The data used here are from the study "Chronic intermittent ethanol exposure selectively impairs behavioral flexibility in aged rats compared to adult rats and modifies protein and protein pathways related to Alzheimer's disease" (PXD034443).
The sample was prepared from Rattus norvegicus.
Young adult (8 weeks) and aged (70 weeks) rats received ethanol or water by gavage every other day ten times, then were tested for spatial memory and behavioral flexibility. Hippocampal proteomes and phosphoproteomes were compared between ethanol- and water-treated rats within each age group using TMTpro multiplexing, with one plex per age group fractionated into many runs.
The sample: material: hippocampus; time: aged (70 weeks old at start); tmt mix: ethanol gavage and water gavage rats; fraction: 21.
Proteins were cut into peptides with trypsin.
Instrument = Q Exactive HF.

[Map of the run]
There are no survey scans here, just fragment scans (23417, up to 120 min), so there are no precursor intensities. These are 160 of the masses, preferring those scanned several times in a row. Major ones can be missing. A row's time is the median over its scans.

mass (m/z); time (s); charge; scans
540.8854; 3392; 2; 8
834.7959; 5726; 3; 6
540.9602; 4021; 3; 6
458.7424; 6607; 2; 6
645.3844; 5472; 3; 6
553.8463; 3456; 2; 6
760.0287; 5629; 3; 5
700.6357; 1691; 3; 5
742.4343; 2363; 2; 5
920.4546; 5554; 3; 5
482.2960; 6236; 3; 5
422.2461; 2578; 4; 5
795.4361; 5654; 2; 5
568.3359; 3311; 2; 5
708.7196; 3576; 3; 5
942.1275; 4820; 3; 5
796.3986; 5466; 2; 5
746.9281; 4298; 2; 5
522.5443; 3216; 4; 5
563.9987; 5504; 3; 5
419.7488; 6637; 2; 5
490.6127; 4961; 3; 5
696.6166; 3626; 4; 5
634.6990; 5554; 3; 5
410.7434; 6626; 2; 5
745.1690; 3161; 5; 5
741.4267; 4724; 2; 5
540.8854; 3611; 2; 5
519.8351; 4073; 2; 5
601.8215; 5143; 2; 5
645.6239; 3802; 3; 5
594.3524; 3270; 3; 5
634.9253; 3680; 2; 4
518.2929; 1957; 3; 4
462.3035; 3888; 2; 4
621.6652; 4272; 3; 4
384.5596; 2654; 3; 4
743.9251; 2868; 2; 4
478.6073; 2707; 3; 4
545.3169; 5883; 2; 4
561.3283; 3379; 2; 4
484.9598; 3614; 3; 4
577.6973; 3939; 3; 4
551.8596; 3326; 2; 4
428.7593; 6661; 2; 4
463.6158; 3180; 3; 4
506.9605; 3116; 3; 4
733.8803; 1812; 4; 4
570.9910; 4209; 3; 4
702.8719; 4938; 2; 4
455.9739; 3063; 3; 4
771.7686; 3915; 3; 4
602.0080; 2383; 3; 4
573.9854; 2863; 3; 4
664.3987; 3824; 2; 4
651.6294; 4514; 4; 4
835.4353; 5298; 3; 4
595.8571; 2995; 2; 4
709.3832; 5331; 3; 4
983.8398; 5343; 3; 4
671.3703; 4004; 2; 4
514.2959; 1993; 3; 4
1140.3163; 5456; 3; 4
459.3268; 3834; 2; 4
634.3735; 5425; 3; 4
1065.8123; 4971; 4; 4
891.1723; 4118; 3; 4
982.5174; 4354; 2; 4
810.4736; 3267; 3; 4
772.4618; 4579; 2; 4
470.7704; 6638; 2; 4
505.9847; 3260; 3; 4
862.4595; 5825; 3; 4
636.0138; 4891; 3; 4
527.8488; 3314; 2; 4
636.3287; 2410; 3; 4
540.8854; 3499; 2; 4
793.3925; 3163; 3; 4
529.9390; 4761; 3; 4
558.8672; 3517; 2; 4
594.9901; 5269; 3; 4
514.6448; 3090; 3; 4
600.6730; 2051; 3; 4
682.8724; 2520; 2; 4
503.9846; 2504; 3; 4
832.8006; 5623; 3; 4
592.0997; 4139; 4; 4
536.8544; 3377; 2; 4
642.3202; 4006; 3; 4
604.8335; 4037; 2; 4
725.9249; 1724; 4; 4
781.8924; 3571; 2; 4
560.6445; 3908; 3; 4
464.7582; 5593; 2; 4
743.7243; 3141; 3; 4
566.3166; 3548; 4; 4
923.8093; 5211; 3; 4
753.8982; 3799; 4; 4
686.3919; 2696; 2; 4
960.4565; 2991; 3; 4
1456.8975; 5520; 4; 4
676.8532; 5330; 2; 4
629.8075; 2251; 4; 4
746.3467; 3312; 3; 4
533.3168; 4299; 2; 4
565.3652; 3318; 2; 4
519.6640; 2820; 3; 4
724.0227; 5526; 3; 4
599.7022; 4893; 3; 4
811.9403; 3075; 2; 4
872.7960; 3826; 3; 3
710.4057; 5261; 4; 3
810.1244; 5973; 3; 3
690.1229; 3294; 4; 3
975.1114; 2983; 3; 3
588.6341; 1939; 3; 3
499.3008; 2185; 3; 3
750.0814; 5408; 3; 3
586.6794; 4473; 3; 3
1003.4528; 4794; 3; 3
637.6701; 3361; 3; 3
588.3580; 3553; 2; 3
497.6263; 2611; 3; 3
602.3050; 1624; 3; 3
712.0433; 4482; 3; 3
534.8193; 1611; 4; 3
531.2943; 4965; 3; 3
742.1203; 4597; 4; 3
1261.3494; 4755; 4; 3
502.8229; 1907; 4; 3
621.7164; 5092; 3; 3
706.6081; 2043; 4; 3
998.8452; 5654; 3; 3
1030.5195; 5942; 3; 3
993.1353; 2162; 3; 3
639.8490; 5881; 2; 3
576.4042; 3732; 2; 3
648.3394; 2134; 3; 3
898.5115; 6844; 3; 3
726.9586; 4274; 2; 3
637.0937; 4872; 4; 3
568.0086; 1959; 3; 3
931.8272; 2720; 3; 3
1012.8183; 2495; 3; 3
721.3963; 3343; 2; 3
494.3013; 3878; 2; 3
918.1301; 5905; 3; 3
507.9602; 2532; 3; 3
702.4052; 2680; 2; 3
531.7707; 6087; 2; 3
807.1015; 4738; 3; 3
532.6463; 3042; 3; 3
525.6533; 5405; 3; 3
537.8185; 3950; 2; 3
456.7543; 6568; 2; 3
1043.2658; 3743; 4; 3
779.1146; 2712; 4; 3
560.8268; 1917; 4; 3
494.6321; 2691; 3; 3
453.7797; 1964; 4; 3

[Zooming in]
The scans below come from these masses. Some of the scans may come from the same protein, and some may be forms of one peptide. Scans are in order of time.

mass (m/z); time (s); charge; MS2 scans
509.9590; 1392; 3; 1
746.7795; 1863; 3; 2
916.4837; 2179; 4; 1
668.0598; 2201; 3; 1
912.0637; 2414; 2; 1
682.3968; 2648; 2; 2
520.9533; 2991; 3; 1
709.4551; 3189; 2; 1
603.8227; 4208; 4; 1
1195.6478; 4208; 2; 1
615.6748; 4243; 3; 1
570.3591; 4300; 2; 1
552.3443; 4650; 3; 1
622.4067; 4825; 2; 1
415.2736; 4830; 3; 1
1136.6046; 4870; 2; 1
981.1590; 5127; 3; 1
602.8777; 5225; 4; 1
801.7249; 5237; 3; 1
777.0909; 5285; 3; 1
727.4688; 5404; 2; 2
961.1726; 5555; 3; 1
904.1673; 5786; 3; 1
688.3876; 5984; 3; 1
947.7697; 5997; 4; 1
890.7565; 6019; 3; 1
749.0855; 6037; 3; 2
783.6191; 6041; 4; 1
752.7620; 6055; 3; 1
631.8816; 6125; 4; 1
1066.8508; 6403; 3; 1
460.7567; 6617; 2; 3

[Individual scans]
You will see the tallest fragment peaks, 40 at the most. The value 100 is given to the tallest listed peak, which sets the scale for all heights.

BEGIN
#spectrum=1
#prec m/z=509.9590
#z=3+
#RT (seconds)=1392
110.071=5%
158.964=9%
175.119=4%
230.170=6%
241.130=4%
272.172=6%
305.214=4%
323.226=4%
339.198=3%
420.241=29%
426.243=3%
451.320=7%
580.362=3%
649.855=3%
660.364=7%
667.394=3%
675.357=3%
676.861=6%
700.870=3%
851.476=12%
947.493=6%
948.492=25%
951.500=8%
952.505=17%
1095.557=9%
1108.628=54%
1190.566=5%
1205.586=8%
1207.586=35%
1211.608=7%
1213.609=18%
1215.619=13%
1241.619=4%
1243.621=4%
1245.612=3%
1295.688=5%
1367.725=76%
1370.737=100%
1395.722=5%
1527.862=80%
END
Peptide matches:
1. [TMTpro]-DTRPSSEK[TMTpro] [near certain, 99%]
Interpreted peaks:
451.320	y1
580.362	y2
667.394	y3
851.476	y5
426.243	y5 2+
1108.628	y7
420.241	b1
339.198	b3 2+
660.364	b3-NH3
1527.862	p
305.214	cleaved tag

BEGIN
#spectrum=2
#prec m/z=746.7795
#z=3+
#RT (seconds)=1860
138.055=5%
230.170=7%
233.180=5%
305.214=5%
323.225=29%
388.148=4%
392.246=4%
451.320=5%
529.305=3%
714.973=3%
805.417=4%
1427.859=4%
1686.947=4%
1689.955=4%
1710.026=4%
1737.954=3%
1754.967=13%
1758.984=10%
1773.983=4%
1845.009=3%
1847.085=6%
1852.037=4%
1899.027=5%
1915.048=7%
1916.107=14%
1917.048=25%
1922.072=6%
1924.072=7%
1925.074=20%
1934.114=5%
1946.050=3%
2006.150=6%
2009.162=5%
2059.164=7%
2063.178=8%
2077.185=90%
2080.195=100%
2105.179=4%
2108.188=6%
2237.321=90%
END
Peptide matches: none found

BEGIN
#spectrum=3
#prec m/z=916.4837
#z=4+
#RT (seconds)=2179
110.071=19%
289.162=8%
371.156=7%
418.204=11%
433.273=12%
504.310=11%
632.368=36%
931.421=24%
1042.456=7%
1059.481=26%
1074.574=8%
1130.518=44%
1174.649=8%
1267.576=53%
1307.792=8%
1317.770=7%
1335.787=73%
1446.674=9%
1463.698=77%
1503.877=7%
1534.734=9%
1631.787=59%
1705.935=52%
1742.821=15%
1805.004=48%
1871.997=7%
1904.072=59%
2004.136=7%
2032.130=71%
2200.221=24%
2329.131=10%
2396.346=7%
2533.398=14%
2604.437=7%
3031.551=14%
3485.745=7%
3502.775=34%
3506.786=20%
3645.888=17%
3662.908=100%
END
Peptide matches:
1. [TMTpro]-QAQPSSK[TMTpro]PASDVVQPAPVHAQGQVNDENR [near certain, 99%]
Interpreted peaks:
289.162	y2
418.204	y3
931.421	y8
1059.481	y9
1130.518	y10
1267.576	y11
1463.698	y13
1534.734	y14
1631.787	y15
3031.551	y26
433.273	b1
504.310	b2
632.368	b3
1335.787	b7
1503.877	b9
1705.935	b11
1805.004	b12
1904.072	b13
2032.130	b14
2200.221	b16
2396.346	b18
2533.398	b19
2604.437	b20
1042.456	y9-NH3
1446.674	y13-NH3
1742.821	y16-NH3
1317.770	b7-H2O
1307.792	a7
2004.136	a14
3662.908	p
371.156	PASD internal
110.071	imm. H

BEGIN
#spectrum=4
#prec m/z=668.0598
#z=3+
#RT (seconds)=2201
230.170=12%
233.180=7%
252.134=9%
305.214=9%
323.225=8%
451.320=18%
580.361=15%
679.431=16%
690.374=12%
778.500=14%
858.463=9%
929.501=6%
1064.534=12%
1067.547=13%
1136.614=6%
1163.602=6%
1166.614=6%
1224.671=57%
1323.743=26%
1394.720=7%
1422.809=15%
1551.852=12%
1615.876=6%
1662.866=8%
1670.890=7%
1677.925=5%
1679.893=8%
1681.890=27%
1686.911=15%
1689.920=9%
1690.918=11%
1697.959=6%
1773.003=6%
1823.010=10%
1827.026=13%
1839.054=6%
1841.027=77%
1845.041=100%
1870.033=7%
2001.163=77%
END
Peptide matches:
1. [TMTpro]-K[TMTpro]EENDVVEK[TMTpro] [near certain, 99%]
Interpreted peaks:
451.320	y1
580.361	y2
679.431	y3
778.500	y4
1136.614	y7
1224.671	b5
1323.743	b6
1422.809	b7
1551.852	b8
305.214	cleaved tag

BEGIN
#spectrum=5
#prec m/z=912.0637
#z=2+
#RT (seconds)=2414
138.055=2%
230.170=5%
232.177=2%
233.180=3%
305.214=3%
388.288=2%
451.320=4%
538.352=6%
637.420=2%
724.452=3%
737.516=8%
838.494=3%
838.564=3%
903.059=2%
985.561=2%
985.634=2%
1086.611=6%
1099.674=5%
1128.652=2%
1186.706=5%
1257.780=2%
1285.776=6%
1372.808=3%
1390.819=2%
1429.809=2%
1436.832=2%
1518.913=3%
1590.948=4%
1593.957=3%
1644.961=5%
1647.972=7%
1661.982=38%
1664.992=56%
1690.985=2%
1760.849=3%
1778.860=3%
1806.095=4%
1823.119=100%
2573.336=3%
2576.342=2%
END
Peptide matches:
1. [TMTpro]-K[TMTpro]TFNSVSK[TMTpro] [near certain, 99%]
Interpreted peaks:
451.320	y1
538.352	y2
637.420	y3
724.452	y4
838.494	y5
985.561	y6
1086.611	y7
737.516	b1
838.564	b2
985.634	b3
1099.674	b4
1186.706	b5
1285.776	b6
1372.808	b7
1257.780	a6
903.059	p-H2O 2+
1823.119	p
305.214	cleaved tag

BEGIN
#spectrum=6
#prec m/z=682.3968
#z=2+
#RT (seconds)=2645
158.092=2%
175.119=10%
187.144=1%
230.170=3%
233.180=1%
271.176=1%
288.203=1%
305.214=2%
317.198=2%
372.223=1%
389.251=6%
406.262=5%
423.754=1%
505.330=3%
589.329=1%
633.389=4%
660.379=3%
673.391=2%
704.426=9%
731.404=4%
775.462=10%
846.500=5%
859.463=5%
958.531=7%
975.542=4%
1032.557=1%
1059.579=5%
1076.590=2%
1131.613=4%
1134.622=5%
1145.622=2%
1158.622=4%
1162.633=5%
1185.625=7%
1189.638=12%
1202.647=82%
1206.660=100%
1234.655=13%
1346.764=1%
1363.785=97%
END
Peptide matches:
1. [TMTpro]-TVQAAAETLR [near certain, 99%]
Interpreted peaks:
175.119	y1
288.203	y2
389.251	y3
589.329	y5
731.404	y7
859.463	y8
958.531	y9
406.262	b1
505.330	b2
633.389	b3
704.426	b4
775.462	b5
846.500	b6
975.542	b7
1076.590	b8
158.092	y1-NH3
271.176	y2-NH3
372.223	y3-NH3
673.391	p-H2O 2+
1363.785	p
305.214	cleaved tag

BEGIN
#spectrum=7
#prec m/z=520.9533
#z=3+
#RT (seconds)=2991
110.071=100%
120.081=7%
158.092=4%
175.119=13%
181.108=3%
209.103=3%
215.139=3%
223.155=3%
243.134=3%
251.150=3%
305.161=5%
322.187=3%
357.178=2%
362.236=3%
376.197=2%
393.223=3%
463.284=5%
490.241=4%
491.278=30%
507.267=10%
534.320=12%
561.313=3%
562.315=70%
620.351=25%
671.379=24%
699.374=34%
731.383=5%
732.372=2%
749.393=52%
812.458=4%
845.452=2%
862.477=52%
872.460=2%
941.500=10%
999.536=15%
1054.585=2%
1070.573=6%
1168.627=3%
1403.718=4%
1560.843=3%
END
Peptide matches:
1. [TMTpro]-GEAHLELNAFR [near certain, 99%]
Interpreted peaks:
175.119	y1
322.187	y2
393.223	y3
507.267	y4
620.351	y5
749.393	y6
862.477	y7
999.536	y8
1070.573	y9
362.236	b1
491.278	b2
562.315	b3
699.374	b4
812.458	b5
941.500	b6
1054.585	b7
1168.627	b8
158.092	y1-NH3
305.161	y2-NH3
376.197	y3-NH3
490.241	y4-NH3
731.383	y6-H2O
732.372	y6-NH3
845.452	y7-NH3
463.284	a2
534.320	a3
671.379	a4
1560.843	p
181.108	AH-CO internal
209.103	AH internal
215.139	LE-CO internal
223.155	HL-CO internal
243.134	LE internal
251.150	HL internal
357.178	ELN internal
110.071	imm. H
120.081	imm. F

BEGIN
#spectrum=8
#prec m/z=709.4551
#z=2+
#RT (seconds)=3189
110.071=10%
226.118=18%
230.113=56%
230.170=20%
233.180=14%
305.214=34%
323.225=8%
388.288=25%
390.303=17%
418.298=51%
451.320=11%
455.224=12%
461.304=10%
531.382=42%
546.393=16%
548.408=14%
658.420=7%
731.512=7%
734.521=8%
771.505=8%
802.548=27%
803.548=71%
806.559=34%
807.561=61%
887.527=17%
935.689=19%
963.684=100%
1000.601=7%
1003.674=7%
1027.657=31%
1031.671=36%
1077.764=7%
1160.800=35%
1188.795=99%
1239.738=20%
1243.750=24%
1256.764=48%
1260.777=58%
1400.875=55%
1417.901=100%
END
Peptide matches:
1. [TMTpro]-LLK[TMTpro]PQPN [very likely, 85%]
2. anything else [long shot, 15%]
Interpreted peaks:
230.113	y2
455.224	y4
887.527	y5
1000.601	y6
418.298	b1
531.382	b2
963.684	b3
1188.795	b5
390.303	a1
935.689	a3
1160.800	a5
1417.901	p
658.420	K[TMTpro]PQ internal
771.505	LK[TMTpro]PQ internal
305.214	cleaved tag

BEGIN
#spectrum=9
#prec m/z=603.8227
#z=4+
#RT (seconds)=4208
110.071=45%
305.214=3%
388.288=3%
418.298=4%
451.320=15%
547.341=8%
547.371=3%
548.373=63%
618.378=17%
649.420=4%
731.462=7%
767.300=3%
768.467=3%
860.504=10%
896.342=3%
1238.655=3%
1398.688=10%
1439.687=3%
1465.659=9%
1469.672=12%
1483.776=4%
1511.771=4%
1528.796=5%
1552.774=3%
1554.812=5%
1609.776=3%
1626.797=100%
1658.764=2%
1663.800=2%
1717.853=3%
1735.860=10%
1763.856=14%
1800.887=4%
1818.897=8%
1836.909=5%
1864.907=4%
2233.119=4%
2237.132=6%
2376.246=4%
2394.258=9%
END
Peptide matches:
1. [TMTpro]-LEALELNEC[Carbamidomethyl]IDHTPK[TMTpro] with a sodium ion in place of a proton (+21.982 Da); the site is not settled [very likely, 90%]
Interpreted peaks:
451.320	y1
548.373	y2
649.420	y3
1439.687	y9
1552.774	y10
418.298	b1
547.341	b2
618.378	b3
731.462	b4
860.504	b5
1238.655	b8
1398.688	b9
1511.771	b10
1626.797	b11
1763.856	b12
1864.907	b13
768.467	y4-H2O
1663.800	y11-H2O
1609.776	b11-NH3
1483.776	a10
1735.860	a12
1836.909	a13
110.071	imm. H
305.214	cleaved tag

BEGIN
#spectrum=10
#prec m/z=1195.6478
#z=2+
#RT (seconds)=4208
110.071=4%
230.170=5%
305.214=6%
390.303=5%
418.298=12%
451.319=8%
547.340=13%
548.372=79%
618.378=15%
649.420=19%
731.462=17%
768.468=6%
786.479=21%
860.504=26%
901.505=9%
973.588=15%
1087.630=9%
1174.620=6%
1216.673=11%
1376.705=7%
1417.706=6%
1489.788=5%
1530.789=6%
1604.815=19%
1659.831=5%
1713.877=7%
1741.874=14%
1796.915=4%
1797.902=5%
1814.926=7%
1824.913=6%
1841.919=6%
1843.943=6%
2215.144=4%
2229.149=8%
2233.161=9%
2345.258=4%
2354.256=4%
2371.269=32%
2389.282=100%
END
Relative to scan 9, the neutral mass is about 21.98 Da lighter. Shared peaks include scan 9's b1, b2, b3, b4, b5, y1, y2 and y3. Moved by the same mass: that scan's b8 to 1216.673, b9 to 1376.705, b10 to 1489.788, b11 to 1604.815, b12 to 1741.874.
Peptide matches:
1. [TMTpro]-LEALELNEC[Carbamidomethyl]IDHTPK[TMTpro] [near certain, 99%]
Interpreted peaks:
451.319	y1
548.372	y2
649.420	y3
786.479	y4
901.505	y5
1174.620	y7
1417.706	y9
1530.789	y10
1659.831	y11
1843.943	y13
418.298	b1
547.340	b2
618.378	b3
731.462	b4
860.504	b5
973.588	b6
1087.630	b7
1216.673	b8
1376.705	b9
1489.788	b10
1604.815	b11
1741.874	b12
768.468	y4-H2O
1824.913	b13-H2O
390.303	a1
1713.877	a12
110.071	imm. H
305.214	cleaved tag

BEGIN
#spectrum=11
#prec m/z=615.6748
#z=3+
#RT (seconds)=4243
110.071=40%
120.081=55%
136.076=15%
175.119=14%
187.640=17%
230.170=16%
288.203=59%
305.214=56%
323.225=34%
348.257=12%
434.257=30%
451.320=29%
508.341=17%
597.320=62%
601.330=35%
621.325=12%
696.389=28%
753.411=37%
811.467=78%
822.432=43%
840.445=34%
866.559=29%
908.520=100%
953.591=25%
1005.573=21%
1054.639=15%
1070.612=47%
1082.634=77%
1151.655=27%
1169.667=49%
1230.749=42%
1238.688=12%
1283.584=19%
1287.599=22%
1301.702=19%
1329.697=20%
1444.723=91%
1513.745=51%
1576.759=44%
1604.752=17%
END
Peptide matches:
1. [TMTpro]-EYVGSPPPLPTDIR [near certain, 99%]
Interpreted peaks:
175.119	y1
288.203	y2
601.330	y5
811.467	y7
908.520	y8
1005.573	y9
434.257	b1
597.320	b2
696.389	b3
753.411	b4
840.445	b5
822.432	b5-H2O
621.325	PPLPTD internal
136.076	imm. Y
305.214	cleaved tag

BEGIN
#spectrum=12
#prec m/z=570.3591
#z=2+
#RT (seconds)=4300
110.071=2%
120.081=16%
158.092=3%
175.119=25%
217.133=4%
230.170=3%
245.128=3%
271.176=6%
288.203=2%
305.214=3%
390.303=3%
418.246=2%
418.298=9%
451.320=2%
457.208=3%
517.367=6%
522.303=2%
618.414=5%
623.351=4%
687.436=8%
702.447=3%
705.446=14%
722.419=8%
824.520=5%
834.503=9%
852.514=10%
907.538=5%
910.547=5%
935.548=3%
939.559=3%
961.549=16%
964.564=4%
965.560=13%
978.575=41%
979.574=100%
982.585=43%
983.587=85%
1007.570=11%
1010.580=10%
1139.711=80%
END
Peptide matches:
1. [TMTpro]-LVTSFIR [near certain, 99%]
Interpreted peaks:
175.119	y1
288.203	y2
522.303	y4
623.351	y5
722.419	y6
418.298	b1
517.367	b2
618.414	b3
705.446	b4
852.514	b5
158.092	y1-NH3
271.176	y2-NH3
418.246	y3-NH3
687.436	b4-H2O
834.503	b5-H2O
390.303	a1
824.520	a5
1139.711	p
120.081	imm. F
305.214	cleaved tag

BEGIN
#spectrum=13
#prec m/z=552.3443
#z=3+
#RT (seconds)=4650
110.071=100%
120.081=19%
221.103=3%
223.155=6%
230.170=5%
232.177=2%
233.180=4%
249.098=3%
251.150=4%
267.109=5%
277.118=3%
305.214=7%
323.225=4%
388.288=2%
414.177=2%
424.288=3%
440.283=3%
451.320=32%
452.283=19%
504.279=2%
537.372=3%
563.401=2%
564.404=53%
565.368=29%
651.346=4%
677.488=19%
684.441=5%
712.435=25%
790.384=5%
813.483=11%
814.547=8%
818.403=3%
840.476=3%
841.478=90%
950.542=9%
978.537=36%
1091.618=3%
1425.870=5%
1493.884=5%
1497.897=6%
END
Peptide matches:
1. [TMTpro]-FIFEHIIK[TMTpro] [near certain, 99%]
Interpreted peaks:
451.320	y1
564.404	y2
677.488	y3
814.547	y4
452.283	b1
565.368	b2
712.435	b3
841.478	b4
978.537	b5
1091.618	b6
424.288	a1
537.372	a2
684.441	a3
813.483	a4
950.542	a5
223.155	HI-CO internal
249.098	EH-H2O internal
251.150	HI internal
267.109	EH internal
277.118	FE internal
414.177	FEH internal
110.071	imm. H
120.081	imm. F
305.214	cleaved tag

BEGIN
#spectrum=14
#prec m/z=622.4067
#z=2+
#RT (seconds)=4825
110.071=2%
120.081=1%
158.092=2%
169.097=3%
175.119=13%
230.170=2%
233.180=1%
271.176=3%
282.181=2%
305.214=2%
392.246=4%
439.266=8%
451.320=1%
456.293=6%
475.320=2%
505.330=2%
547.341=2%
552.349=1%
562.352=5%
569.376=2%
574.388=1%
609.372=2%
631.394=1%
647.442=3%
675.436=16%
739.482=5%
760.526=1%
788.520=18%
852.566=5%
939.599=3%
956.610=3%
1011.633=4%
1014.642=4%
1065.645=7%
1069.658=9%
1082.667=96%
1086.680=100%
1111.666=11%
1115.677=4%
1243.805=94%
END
Peptide matches:
1. [TMTpro]-SLGLLPALR [near certain, 99%]
Interpreted peaks:
175.119	y1
456.293	y4
569.376	y5
739.482	y7
852.566	y8
392.246	b1
505.330	b2
562.352	b3
675.436	b4
788.520	b5
956.610	b7
158.092	y1-NH3
271.176	y2-NH3
439.266	y4-NH3
552.349	y5-NH3
647.442	a4
760.526	a5
1243.805	p
282.181	LPA internal
305.214	cleaved tag

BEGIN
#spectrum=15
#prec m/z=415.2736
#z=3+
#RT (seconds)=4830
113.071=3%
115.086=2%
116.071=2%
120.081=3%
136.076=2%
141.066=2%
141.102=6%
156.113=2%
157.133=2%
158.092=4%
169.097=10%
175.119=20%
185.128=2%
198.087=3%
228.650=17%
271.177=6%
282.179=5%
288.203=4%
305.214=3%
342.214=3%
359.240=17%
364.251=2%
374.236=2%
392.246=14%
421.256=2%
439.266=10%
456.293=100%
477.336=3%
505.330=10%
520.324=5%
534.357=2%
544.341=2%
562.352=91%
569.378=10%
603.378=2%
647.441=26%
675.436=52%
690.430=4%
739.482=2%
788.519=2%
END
The same neutral mass as scan 14, in a different charge state and at about the same time. Recurring here: that scan's b2, b3, b4, b5, y1, y4, y5 and y7.
Peptide matches:
1. [TMTpro]-SLGLLPALR [near certain, 99%]
Interpreted peaks:
175.119	y1
288.203	y2
359.240	y3
456.293	y4
228.650	y4 2+
569.378	y5
739.482	y7
392.246	b1
505.330	b2
562.352	b3
675.436	b4
788.519	b5
158.092	y1-NH3
271.177	y2-NH3
342.214	y3-NH3
439.266	y4-NH3
544.341	b3-H2O
364.251	a1
477.336	a2
534.357	a3
647.441	a4
141.102	PA-CO internal
157.133	AL-CO internal
169.097	PA internal
185.128	AL internal
282.179	LPA internal
305.214	cleaved tag

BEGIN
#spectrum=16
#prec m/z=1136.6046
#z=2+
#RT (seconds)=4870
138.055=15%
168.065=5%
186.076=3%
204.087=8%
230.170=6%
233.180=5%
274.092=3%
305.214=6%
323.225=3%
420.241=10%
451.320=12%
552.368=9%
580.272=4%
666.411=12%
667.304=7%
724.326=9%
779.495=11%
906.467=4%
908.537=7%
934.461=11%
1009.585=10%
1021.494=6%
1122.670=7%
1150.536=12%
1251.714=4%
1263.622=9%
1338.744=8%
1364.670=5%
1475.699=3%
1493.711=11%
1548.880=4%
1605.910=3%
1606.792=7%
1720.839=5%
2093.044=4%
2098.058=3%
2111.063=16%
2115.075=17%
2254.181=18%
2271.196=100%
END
Peptide matches:
1. [TMTpro]-DC[Carbamidomethyl]SGPLSELTELNTK[TMTpro] [near certain, 99%]
Interpreted peaks:
451.320	y1
552.368	y2
666.411	y3
779.495	y4
908.537	y5
1009.585	y6
1122.670	y7
1251.714	y8
1338.744	y9
1548.880	y11
1605.910	y12
420.241	b1
580.272	b2
667.304	b3
724.326	b4
934.461	b6
1021.494	b7
1150.536	b8
1263.622	b9
1364.670	b10
1493.711	b11
1606.792	b12
1720.839	b13
1475.699	b11-H2O
906.467	a6
305.214	cleaved tag

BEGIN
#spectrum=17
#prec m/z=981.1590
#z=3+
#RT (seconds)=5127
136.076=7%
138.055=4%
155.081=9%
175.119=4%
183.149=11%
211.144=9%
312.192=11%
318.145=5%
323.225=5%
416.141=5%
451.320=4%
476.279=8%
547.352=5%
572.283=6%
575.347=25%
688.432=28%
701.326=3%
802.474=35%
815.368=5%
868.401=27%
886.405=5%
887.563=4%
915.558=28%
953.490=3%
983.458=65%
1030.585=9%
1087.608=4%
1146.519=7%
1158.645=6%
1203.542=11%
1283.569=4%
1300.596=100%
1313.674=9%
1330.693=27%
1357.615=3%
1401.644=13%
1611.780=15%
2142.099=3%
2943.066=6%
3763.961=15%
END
Peptide matches:
1. [TMTpro]-GNVLNLN[Deamidated]GAGDPLTPGYPANEYAYR [near certain, 99%]
Interpreted peaks:
175.119	y1
572.283	y4
701.326	y5
815.368	y6
886.405	y7
983.458	y8
1146.519	y9
1203.542	y10
1300.596	y11
1401.644	y12
1611.780	y14
476.279	b2
575.347	b3
688.432	b4
802.474	b5
915.558	b6
1030.585	b7
1087.608	b8
1158.645	b9
1330.693	b11
868.401	y7-H2O
1283.569	y11-NH3
1313.674	b11-NH3
547.352	a3
887.563	a6
155.081	PG internal
183.149	PL-CO internal
211.144	PL internal
312.192	PLT internal
318.145	PGY internal
136.076	imm. Y

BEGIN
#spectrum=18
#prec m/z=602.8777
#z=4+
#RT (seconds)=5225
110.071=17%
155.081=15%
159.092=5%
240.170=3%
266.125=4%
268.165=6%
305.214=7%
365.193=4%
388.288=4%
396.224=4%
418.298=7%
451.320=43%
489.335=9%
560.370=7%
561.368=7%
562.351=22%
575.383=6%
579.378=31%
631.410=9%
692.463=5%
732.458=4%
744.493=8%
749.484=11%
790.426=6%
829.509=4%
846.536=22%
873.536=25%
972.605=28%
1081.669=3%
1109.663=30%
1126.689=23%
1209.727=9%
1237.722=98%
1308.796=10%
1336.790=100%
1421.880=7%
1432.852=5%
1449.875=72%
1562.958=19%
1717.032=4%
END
Peptide matches:
1. [TMTpro]-IAAALEVHQVLLPGLQK[TMTpro] [near certain, 99%]
Interpreted peaks:
451.320	y1
579.378	y2
692.463	y3
749.484	y4
846.536	y5
418.298	b1
489.335	b2
560.370	b3
631.410	b4
744.493	b5
873.536	b6
972.605	b7
1109.663	b8
1237.722	b9
1336.790	b10
1449.875	b11
1562.958	b12
1717.032	b14
561.368	y2-H2O
562.351	y2-NH3
732.458	y4-NH3
829.509	y5-NH3
1432.852	b11-NH3
1081.669	a8
1209.727	a9
1308.796	a10
1421.880	a11
155.081	PG internal
266.125	HQ internal
268.165	LPG internal
365.193	VHQ internal
396.224	PGLQ internal
110.071	imm. H
305.214	cleaved tag

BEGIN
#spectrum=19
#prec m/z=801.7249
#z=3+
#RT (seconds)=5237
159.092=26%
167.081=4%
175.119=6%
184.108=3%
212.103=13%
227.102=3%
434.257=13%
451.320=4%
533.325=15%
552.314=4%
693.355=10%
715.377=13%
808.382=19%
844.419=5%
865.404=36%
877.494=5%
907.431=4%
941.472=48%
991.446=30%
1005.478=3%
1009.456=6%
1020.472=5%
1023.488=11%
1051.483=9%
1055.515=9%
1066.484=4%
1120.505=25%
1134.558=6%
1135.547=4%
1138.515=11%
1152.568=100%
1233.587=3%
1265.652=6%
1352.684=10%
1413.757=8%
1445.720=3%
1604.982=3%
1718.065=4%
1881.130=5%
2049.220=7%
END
Peptide matches:
1. [TMTpro]-EVC[Carbamidomethyl]DGWSLPNPEYYTLR [near certain, 99%]
Interpreted peaks:
175.119	y1
552.314	y4
715.377	y5
844.419	y6
941.472	y7
1055.515	y8
1152.568	y9
1265.652	y10
1352.684	y11
434.257	b1
533.325	b2
693.355	b3
808.382	b4
865.404	b5
1051.483	b6
1138.515	b7
1134.558	y9-H2O
1135.547	y9-NH3
1120.505	b7-H2O
1233.587	b8-H2O
1023.488	a6
184.108	PN-CO internal
212.103	PN internal
227.102	PE internal
159.092	imm. W

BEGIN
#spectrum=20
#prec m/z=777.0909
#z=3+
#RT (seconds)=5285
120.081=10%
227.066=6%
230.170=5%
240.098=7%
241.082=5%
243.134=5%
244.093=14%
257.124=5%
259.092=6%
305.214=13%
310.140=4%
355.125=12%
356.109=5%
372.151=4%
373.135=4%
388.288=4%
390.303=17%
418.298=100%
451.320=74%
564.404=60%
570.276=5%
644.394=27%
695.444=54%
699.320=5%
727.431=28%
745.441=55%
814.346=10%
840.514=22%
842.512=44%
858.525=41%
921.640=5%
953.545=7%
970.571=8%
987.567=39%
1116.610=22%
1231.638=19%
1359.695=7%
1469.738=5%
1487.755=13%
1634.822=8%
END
Peptide matches:
1. [TMTpro]-IPETLEEDQQFMLK[TMTpro] [near certain, 99%]
Interpreted peaks:
451.320	y1
564.404	y2
695.444	y3
842.512	y4
970.571	y5
418.298	b1
644.394	b3
745.441	b4
858.525	b5
987.567	b6
1116.610	b7
1231.638	b8
1359.695	b9
1487.755	b10
1634.822	b11
953.545	y5-NH3
727.431	b4-H2O
840.514	b5-H2O
1469.738	b10-H2O
390.303	a1
241.082	EE-H2O internal
243.134	LE internal
244.093	DQ internal
257.124	QQ internal
259.092	EE internal
355.125	EDQ-H2O internal
372.151	DQQ internal
373.135	EDQ internal
570.276	PETLE internal
699.320	PETLEE internal
120.081	imm. F
305.214	cleaved tag

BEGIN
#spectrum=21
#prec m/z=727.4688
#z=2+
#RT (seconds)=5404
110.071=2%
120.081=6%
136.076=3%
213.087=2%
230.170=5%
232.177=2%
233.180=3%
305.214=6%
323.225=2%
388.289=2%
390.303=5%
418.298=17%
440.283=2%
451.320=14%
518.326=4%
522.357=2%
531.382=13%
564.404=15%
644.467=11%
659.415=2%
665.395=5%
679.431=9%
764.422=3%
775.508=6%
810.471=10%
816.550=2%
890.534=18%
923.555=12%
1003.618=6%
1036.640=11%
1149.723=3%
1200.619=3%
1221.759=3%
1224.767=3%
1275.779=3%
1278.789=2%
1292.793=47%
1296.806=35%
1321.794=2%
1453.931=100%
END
Peptide matches:
1. [TMTpro]-LILMDLK[TMTpro] [near certain, 99%]
Interpreted peaks:
451.320	y1
564.404	y2
679.431	y3
810.471	y4
923.555	y5
1036.640	y6
418.298	b1
531.382	b2
644.467	b3
775.508	b4
890.534	b5
1003.618	b6
390.303	a1
1453.931	p
305.214	cleaved tag

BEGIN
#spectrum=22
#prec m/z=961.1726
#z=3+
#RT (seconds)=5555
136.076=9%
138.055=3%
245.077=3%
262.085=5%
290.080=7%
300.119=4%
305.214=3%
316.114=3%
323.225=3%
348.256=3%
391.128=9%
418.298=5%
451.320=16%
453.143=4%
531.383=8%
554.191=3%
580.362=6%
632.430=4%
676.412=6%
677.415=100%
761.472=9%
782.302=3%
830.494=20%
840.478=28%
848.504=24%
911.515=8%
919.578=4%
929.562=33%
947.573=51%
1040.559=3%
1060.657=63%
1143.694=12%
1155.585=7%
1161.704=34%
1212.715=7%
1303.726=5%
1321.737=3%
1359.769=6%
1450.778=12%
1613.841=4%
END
Peptide matches:
1. [TMTpro]-LITESVITC[Carbamidomethyl]EYLDEAYPEK[TMTpro] [near certain, 99%]
Interpreted peaks:
451.320	y1
580.362	y2
677.415	y3
840.478	y4
911.515	y5
1040.559	y6
1155.585	y7
418.298	b1
531.383	b2
632.430	b3
761.472	b4
848.504	b5
947.573	b6
1060.657	b7
1161.704	b8
1321.737	b9
1450.778	b10
1613.841	b11
830.494	b5-H2O
929.562	b6-H2O
1143.694	b8-H2O
1303.726	b9-H2O
919.578	a6
245.077	DE internal
262.085	TC[Carbamidomethyl] internal
290.080	C[Carbamidomethyl]E internal
316.114	DEA internal
391.128	TC[Carbamidomethyl]E internal
453.143	C[Carbamidomethyl]EY internal
554.191	TC[Carbamidomethyl]EY internal
136.076	imm. Y
305.214	cleaved tag

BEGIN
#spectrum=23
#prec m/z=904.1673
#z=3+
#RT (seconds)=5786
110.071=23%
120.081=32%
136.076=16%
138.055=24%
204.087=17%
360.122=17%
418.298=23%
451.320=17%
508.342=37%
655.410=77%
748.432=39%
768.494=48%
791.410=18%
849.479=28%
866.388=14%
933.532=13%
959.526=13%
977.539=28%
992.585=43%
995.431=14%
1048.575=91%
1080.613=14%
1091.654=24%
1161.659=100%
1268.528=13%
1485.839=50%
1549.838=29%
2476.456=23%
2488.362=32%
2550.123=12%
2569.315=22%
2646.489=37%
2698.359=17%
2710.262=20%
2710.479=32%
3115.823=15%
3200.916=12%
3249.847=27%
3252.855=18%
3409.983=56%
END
Peptide matches:
1. [TMTpro]-ISGWTQALPDM[Oxidation]VVSHLFGK[TMTpro] [near certain, 99%]
Interpreted peaks:
451.320	y1
508.342	y2
655.410	y3
768.494	y4
992.585	y6
1091.654	y7
1549.838	y11
418.298	b1
748.432	b4
849.479	b5
977.539	b6
1048.575	b7
1161.659	b8
1485.839	y11-CH4SO
959.526	b6-H2O
2710.479	p
360.122	PDM[Oxidation] internal
110.071	imm. H
120.081	imm. F

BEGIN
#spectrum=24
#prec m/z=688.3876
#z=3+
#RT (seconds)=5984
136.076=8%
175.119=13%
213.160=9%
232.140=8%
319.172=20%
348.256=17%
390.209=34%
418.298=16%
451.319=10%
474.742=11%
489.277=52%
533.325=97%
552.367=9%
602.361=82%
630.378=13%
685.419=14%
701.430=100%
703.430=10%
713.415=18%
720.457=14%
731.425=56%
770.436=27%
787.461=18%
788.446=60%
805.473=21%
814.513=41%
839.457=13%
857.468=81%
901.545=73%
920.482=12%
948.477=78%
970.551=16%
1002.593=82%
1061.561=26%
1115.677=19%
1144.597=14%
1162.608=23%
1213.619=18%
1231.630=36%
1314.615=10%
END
Peptide matches:
1. [TMTpro]-LDPTGC[Carbamidomethyl]LTSLVLVASGR [near certain, 99%]
Interpreted peaks:
175.119	y1
232.140	y2
319.172	y3
390.209	y4
489.277	y5
602.361	y6
701.430	y7
814.513	y8
901.545	y9
1002.593	y10
1115.677	y11
418.298	b1
533.325	b2
630.378	b3
731.425	b4
788.446	b5
948.477	b6
1061.561	b7
1162.608	b8
713.415	b4-H2O
770.436	b5-H2O
1144.597	b8-H2O
1231.630	b9-H2O
703.430	a4
920.482	a6
213.160	LV internal

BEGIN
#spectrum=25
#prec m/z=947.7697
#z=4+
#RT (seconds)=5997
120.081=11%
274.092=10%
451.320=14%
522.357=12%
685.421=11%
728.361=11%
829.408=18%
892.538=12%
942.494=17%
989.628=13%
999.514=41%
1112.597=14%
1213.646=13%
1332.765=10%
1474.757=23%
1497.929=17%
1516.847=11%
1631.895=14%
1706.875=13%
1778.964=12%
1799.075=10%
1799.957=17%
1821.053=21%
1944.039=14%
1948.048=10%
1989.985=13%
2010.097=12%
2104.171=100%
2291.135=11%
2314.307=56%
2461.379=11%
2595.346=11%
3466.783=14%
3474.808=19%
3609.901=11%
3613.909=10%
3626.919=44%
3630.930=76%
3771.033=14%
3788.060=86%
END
Peptide matches: unknown

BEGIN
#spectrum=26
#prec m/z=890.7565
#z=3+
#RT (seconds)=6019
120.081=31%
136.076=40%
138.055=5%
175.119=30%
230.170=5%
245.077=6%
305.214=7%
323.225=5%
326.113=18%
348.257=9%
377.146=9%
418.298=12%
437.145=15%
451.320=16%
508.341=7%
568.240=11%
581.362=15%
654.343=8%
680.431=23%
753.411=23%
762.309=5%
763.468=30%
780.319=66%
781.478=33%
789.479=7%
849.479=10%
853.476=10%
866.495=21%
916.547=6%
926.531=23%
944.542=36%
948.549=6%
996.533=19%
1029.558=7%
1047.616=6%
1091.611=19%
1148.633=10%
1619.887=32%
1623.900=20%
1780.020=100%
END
Peptide matches:
1. [TMTpro]-LYVTYFGGDEAAGLEPDLEC[Trioxidation]R [very likely, 90%]
Interpreted peaks:
175.119	y1
326.113	y2
568.240	y4
780.319	y6
418.298	b1
581.362	b2
680.431	b3
781.478	b4
944.542	b5
1091.611	b6
1148.633	b7
437.145	y3-H2O
762.309	y6-H2O
763.468	b4-H2O
926.531	b5-H2O
916.547	a5
245.077	DE internal
377.146	FGGD internal
120.081	imm. F
136.076	imm. Y
305.214	cleaved tag

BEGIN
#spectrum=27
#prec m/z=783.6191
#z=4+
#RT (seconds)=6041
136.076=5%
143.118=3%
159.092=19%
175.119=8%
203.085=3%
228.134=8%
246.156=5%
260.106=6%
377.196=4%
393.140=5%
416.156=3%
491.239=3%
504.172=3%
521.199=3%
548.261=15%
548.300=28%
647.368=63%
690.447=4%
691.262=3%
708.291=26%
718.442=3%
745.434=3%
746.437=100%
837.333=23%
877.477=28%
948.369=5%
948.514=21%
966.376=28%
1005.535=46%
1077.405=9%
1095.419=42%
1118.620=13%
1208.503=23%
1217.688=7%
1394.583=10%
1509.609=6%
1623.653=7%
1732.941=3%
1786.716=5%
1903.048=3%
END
Peptide matches:
1. [TMTpro]-GADVVMAGIVQYNDWLEEEC[Carbamidomethyl]GNMAR [near certain, 99%]
Interpreted peaks:
175.119	y1
246.156	y2
377.196	y3
491.239	y4
548.261	y5
708.291	y6
837.333	y7
966.376	y8
1095.419	y9
1208.503	y10
1394.583	y11
1509.609	y12
1623.653	y13
1786.716	y14
548.300	b3
647.368	b4
746.437	b5
877.477	b6
948.514	b7
1005.535	b8
1118.620	b9
1217.688	b10
691.262	y6-NH3
948.369	y8-H2O
1077.405	y9-H2O
718.442	a5
203.085	MA internal
228.134	VQ internal
260.106	MAG internal
393.140	YND internal
416.156	NDW internal
521.199	QYND internal
136.076	imm. Y
159.092	imm. W

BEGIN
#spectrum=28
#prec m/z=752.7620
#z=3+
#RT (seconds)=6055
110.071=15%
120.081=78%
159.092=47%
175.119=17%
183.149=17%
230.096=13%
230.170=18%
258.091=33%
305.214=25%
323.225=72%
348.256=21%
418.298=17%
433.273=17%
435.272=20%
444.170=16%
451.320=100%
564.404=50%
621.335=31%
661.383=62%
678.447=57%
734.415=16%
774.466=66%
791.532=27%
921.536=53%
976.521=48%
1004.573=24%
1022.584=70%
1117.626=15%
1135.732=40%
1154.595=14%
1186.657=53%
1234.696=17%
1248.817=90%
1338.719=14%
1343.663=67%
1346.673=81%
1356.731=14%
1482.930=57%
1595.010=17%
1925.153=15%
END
Peptide matches:
1. [TMTpro]-QLDLFTPC[Carbamidomethyl]WLNLK[TMTpro] [near certain, 99%]
Interpreted peaks:
451.320	y1
564.404	y2
678.447	y3
791.532	y4
1234.696	y7
433.273	b1
661.383	b3
774.466	b4
921.536	b5
1022.584	b6
1004.573	b6-H2O
230.096	PC[Carbamidomethyl]-CO internal
258.091	PC[Carbamidomethyl] internal
444.170	PC[Carbamidomethyl]W internal
120.081	imm. F
159.092	imm. W
305.214	cleaved tag

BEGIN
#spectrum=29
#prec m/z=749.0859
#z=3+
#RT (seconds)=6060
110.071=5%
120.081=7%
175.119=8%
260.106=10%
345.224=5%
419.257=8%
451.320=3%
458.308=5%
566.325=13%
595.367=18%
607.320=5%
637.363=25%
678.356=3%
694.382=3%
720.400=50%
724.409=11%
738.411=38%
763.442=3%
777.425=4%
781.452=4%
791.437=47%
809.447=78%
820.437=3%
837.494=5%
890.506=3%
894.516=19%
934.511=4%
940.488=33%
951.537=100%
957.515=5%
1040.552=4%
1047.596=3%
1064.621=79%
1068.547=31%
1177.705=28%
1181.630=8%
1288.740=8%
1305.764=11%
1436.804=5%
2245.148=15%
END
Peptide matches:
1. [TMTpro]-NFATAMQILGGLEHLAVR [near certain, 99%]
Interpreted peaks:
175.119	y1
345.224	y3
458.308	y4
595.367	y5
724.409	y6
837.494	y7
894.516	y8
951.537	y9
1064.621	y10
1177.705	y11
1305.764	y12
1436.804	y13
419.257	b1
566.325	b2
637.363	b3
738.411	b4
809.447	b5
940.488	b6
1068.547	b7
1181.630	b8
934.511	y9-NH3
1047.596	y10-NH3
1288.740	y12-NH3
720.400	b4-H2O
791.437	b5-H2O
781.452	a5
1040.552	a7
260.106	MQ internal
110.071	imm. H
120.081	imm. F

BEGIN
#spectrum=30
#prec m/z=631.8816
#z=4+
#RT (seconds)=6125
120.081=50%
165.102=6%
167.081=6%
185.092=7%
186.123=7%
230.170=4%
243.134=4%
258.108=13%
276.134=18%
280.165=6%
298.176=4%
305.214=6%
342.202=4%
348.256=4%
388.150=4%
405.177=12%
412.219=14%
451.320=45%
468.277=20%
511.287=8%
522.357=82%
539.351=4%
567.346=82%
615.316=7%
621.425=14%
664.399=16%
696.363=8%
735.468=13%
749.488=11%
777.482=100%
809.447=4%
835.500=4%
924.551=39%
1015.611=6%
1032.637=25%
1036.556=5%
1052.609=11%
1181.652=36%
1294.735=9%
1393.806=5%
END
Peptide matches: none found

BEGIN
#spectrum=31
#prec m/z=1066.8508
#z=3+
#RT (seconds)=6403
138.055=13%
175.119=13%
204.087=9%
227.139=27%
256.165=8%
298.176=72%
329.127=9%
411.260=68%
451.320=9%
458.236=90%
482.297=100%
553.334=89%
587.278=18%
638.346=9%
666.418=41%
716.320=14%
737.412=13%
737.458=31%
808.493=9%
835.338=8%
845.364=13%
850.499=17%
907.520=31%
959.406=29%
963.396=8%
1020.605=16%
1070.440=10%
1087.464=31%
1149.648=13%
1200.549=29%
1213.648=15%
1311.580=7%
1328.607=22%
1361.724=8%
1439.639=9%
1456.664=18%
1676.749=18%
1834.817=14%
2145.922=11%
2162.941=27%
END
Peptide matches:
1. [Acetyl]-ALALAALAAVEPAC[Carbamidomethyl]GTGYQQLQNEEEPGER [near certain, 99%]
Interpreted peaks:
175.119	y1
458.236	y4
587.278	y5
716.320	y6
845.364	y7
959.406	y8
1087.464	y9
1200.549	y10
1328.607	y11
1456.664	y12
1676.749	y14
1834.817	y16
2162.941	y19
227.139	b2
298.176	b3
411.260	b4
482.297	b5
553.334	b6
666.418	b7
737.458	b8
808.493	b9
1070.440	y9-NH3
1311.580	y11-NH3
1439.639	y12-NH3
2145.922	y19-NH3
256.165	ALA internal
329.127	PAC[Carbamidomethyl] internal

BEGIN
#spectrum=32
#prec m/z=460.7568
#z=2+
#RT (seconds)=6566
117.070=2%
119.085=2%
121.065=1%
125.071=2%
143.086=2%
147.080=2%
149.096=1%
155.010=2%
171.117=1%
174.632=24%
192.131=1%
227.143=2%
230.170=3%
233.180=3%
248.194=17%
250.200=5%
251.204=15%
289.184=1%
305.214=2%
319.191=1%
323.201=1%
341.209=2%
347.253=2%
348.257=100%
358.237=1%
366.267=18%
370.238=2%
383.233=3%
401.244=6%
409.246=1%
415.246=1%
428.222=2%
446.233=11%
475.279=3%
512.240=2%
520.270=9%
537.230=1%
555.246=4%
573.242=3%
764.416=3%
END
Peptide matches: not identified

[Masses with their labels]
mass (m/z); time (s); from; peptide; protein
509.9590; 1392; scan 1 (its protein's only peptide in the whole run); [TMTpro]-DTRPSSEK[TMTpro]; Pgm3 (rests on one peptide)
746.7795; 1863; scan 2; unknown; -
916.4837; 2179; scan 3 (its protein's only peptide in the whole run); [TMTpro]-QAQPSSK[TMTpro]PASDVVQPAPVHAQGQVNDENR; Lsm14b (rests on one peptide)
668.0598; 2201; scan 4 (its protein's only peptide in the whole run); [TMTpro]-K[TMTpro]EENDVVEK[TMTpro]; Snx8 (rests on one peptide)
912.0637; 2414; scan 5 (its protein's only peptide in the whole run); [TMTpro]-K[TMTpro]TFNSVSK[TMTpro]; Gabra1 (or a close relative) (rests on one peptide)
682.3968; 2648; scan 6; [TMTpro]-TVQAAAETLR; Folh1
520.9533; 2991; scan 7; [TMTpro]-GEAHLELNAFR; Atp9a
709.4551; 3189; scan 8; [TMTpro]-LLK[TMTpro]PQPN; Sec63
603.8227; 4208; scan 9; [TMTpro]-LEALELNEC[Carbamidomethyl]IDHTPK[TMTpro] with a sodium ion in place of a proton (+21.982 Da); the site is not settled; Gsto1
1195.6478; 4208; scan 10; [TMTpro]-LEALELNEC[Carbamidomethyl]IDHTPK[TMTpro]; Gsto1
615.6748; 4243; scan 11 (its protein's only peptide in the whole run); [TMTpro]-EYVGSPPPLPTDIR; Mon1a (rests on one peptide)
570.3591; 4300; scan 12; [TMTpro]-LVTSFIR; Gsto1
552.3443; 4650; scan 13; [TMTpro]-FIFEHIIK[TMTpro]; Sdcbp
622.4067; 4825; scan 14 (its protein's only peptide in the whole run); [TMTpro]-SLGLLPALR; Inpp5j (rests on one peptide)
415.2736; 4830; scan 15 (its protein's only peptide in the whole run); [TMTpro]-SLGLLPALR; Inpp5j (rests on one peptide)
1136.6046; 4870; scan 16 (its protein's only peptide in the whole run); [TMTpro]-DC[Carbamidomethyl]SGPLSELTELNTK[TMTpro]; Bnip1 (rests on one peptide)
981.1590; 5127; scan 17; [TMTpro]-GNVLNLN[Deamidated]GAGDPLTPGYPANEYAYR; Folh1
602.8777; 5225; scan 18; [TMTpro]-IAAALEVHQVLLPGLQK[TMTpro]; Fh
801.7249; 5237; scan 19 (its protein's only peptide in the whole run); [TMTpro]-EVC[Carbamidomethyl]DGWSLPNPEYYTLR; Elmo2 (rests on one peptide)
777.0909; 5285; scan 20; [TMTpro]-IPETLEEDQQFMLK[TMTpro]; Sec63
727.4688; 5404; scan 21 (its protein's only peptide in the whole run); [TMTpro]-LILMDLK[TMTpro]; Msto1 (rests on one peptide)
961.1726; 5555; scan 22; [TMTpro]-LITESVITC[Carbamidomethyl]EYLDEAYPEK[TMTpro]; Gsto1
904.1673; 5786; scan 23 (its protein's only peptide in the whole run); [TMTpro]-ISGWTQALPDM[Oxidation]VVSHLFGK[TMTpro]; Ndrg1 (rests on one peptide)
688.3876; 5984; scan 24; [TMTpro]-LDPTGC[Carbamidomethyl]LTSLVLVASGR; Man2c1
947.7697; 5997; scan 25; unknown; -
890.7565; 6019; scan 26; [TMTpro]-LYVTYFGGDEAAGLEPDLEC[Trioxidation]R; Aars1
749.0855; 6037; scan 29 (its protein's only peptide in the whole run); [TMTpro]-NFATAMQILGGLEHLAVR; Kndc1 (rests on one peptide)
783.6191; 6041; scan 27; [TMTpro]-GADVVMAGIVQYNDWLEEEC[Carbamidomethyl]GNMAR; Atp9a
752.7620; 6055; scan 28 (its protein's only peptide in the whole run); [TMTpro]-QLDLFTPC[Carbamidomethyl]WLNLK[TMTpro]; Txndc16 (rests on one peptide)
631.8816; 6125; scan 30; unknown; -
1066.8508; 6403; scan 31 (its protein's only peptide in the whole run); [Acetyl]-ALALAALAAVEPAC[Carbamidomethyl]GTGYQQLQNEEEPGER; Ndfip1 (rests on one peptide)
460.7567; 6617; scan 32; unknown; -

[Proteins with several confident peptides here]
- Scans 6 and 17: 2 peptides of Glutamate carboxypeptidase 2 (Folh1, P70627). These scans cover residues 258-282 and 740-749 of its 752 residues.
- Scans 7 and 27: 2 peptides of Phospholipid-transporting ATPase (Atp9a, A0A8I6GI47). These scans cover residues 627-651 and 768-778 of its 1105 residues.
- Scans 8 and 20: 2 peptides of SEC63 homolog, protein translocation regulator (Sec63, A0A8I5ZYJ9). These scans cover residues 63-69 and 314-327 of its 760 residues.
- Scans 9, 10, 12 and 22: 3 peptides of Glutathione S-transferase omega-1 (Gsto1, Q9Z339). These scans cover residues 82-100, 126-132 and 184-198 of its 241 residues.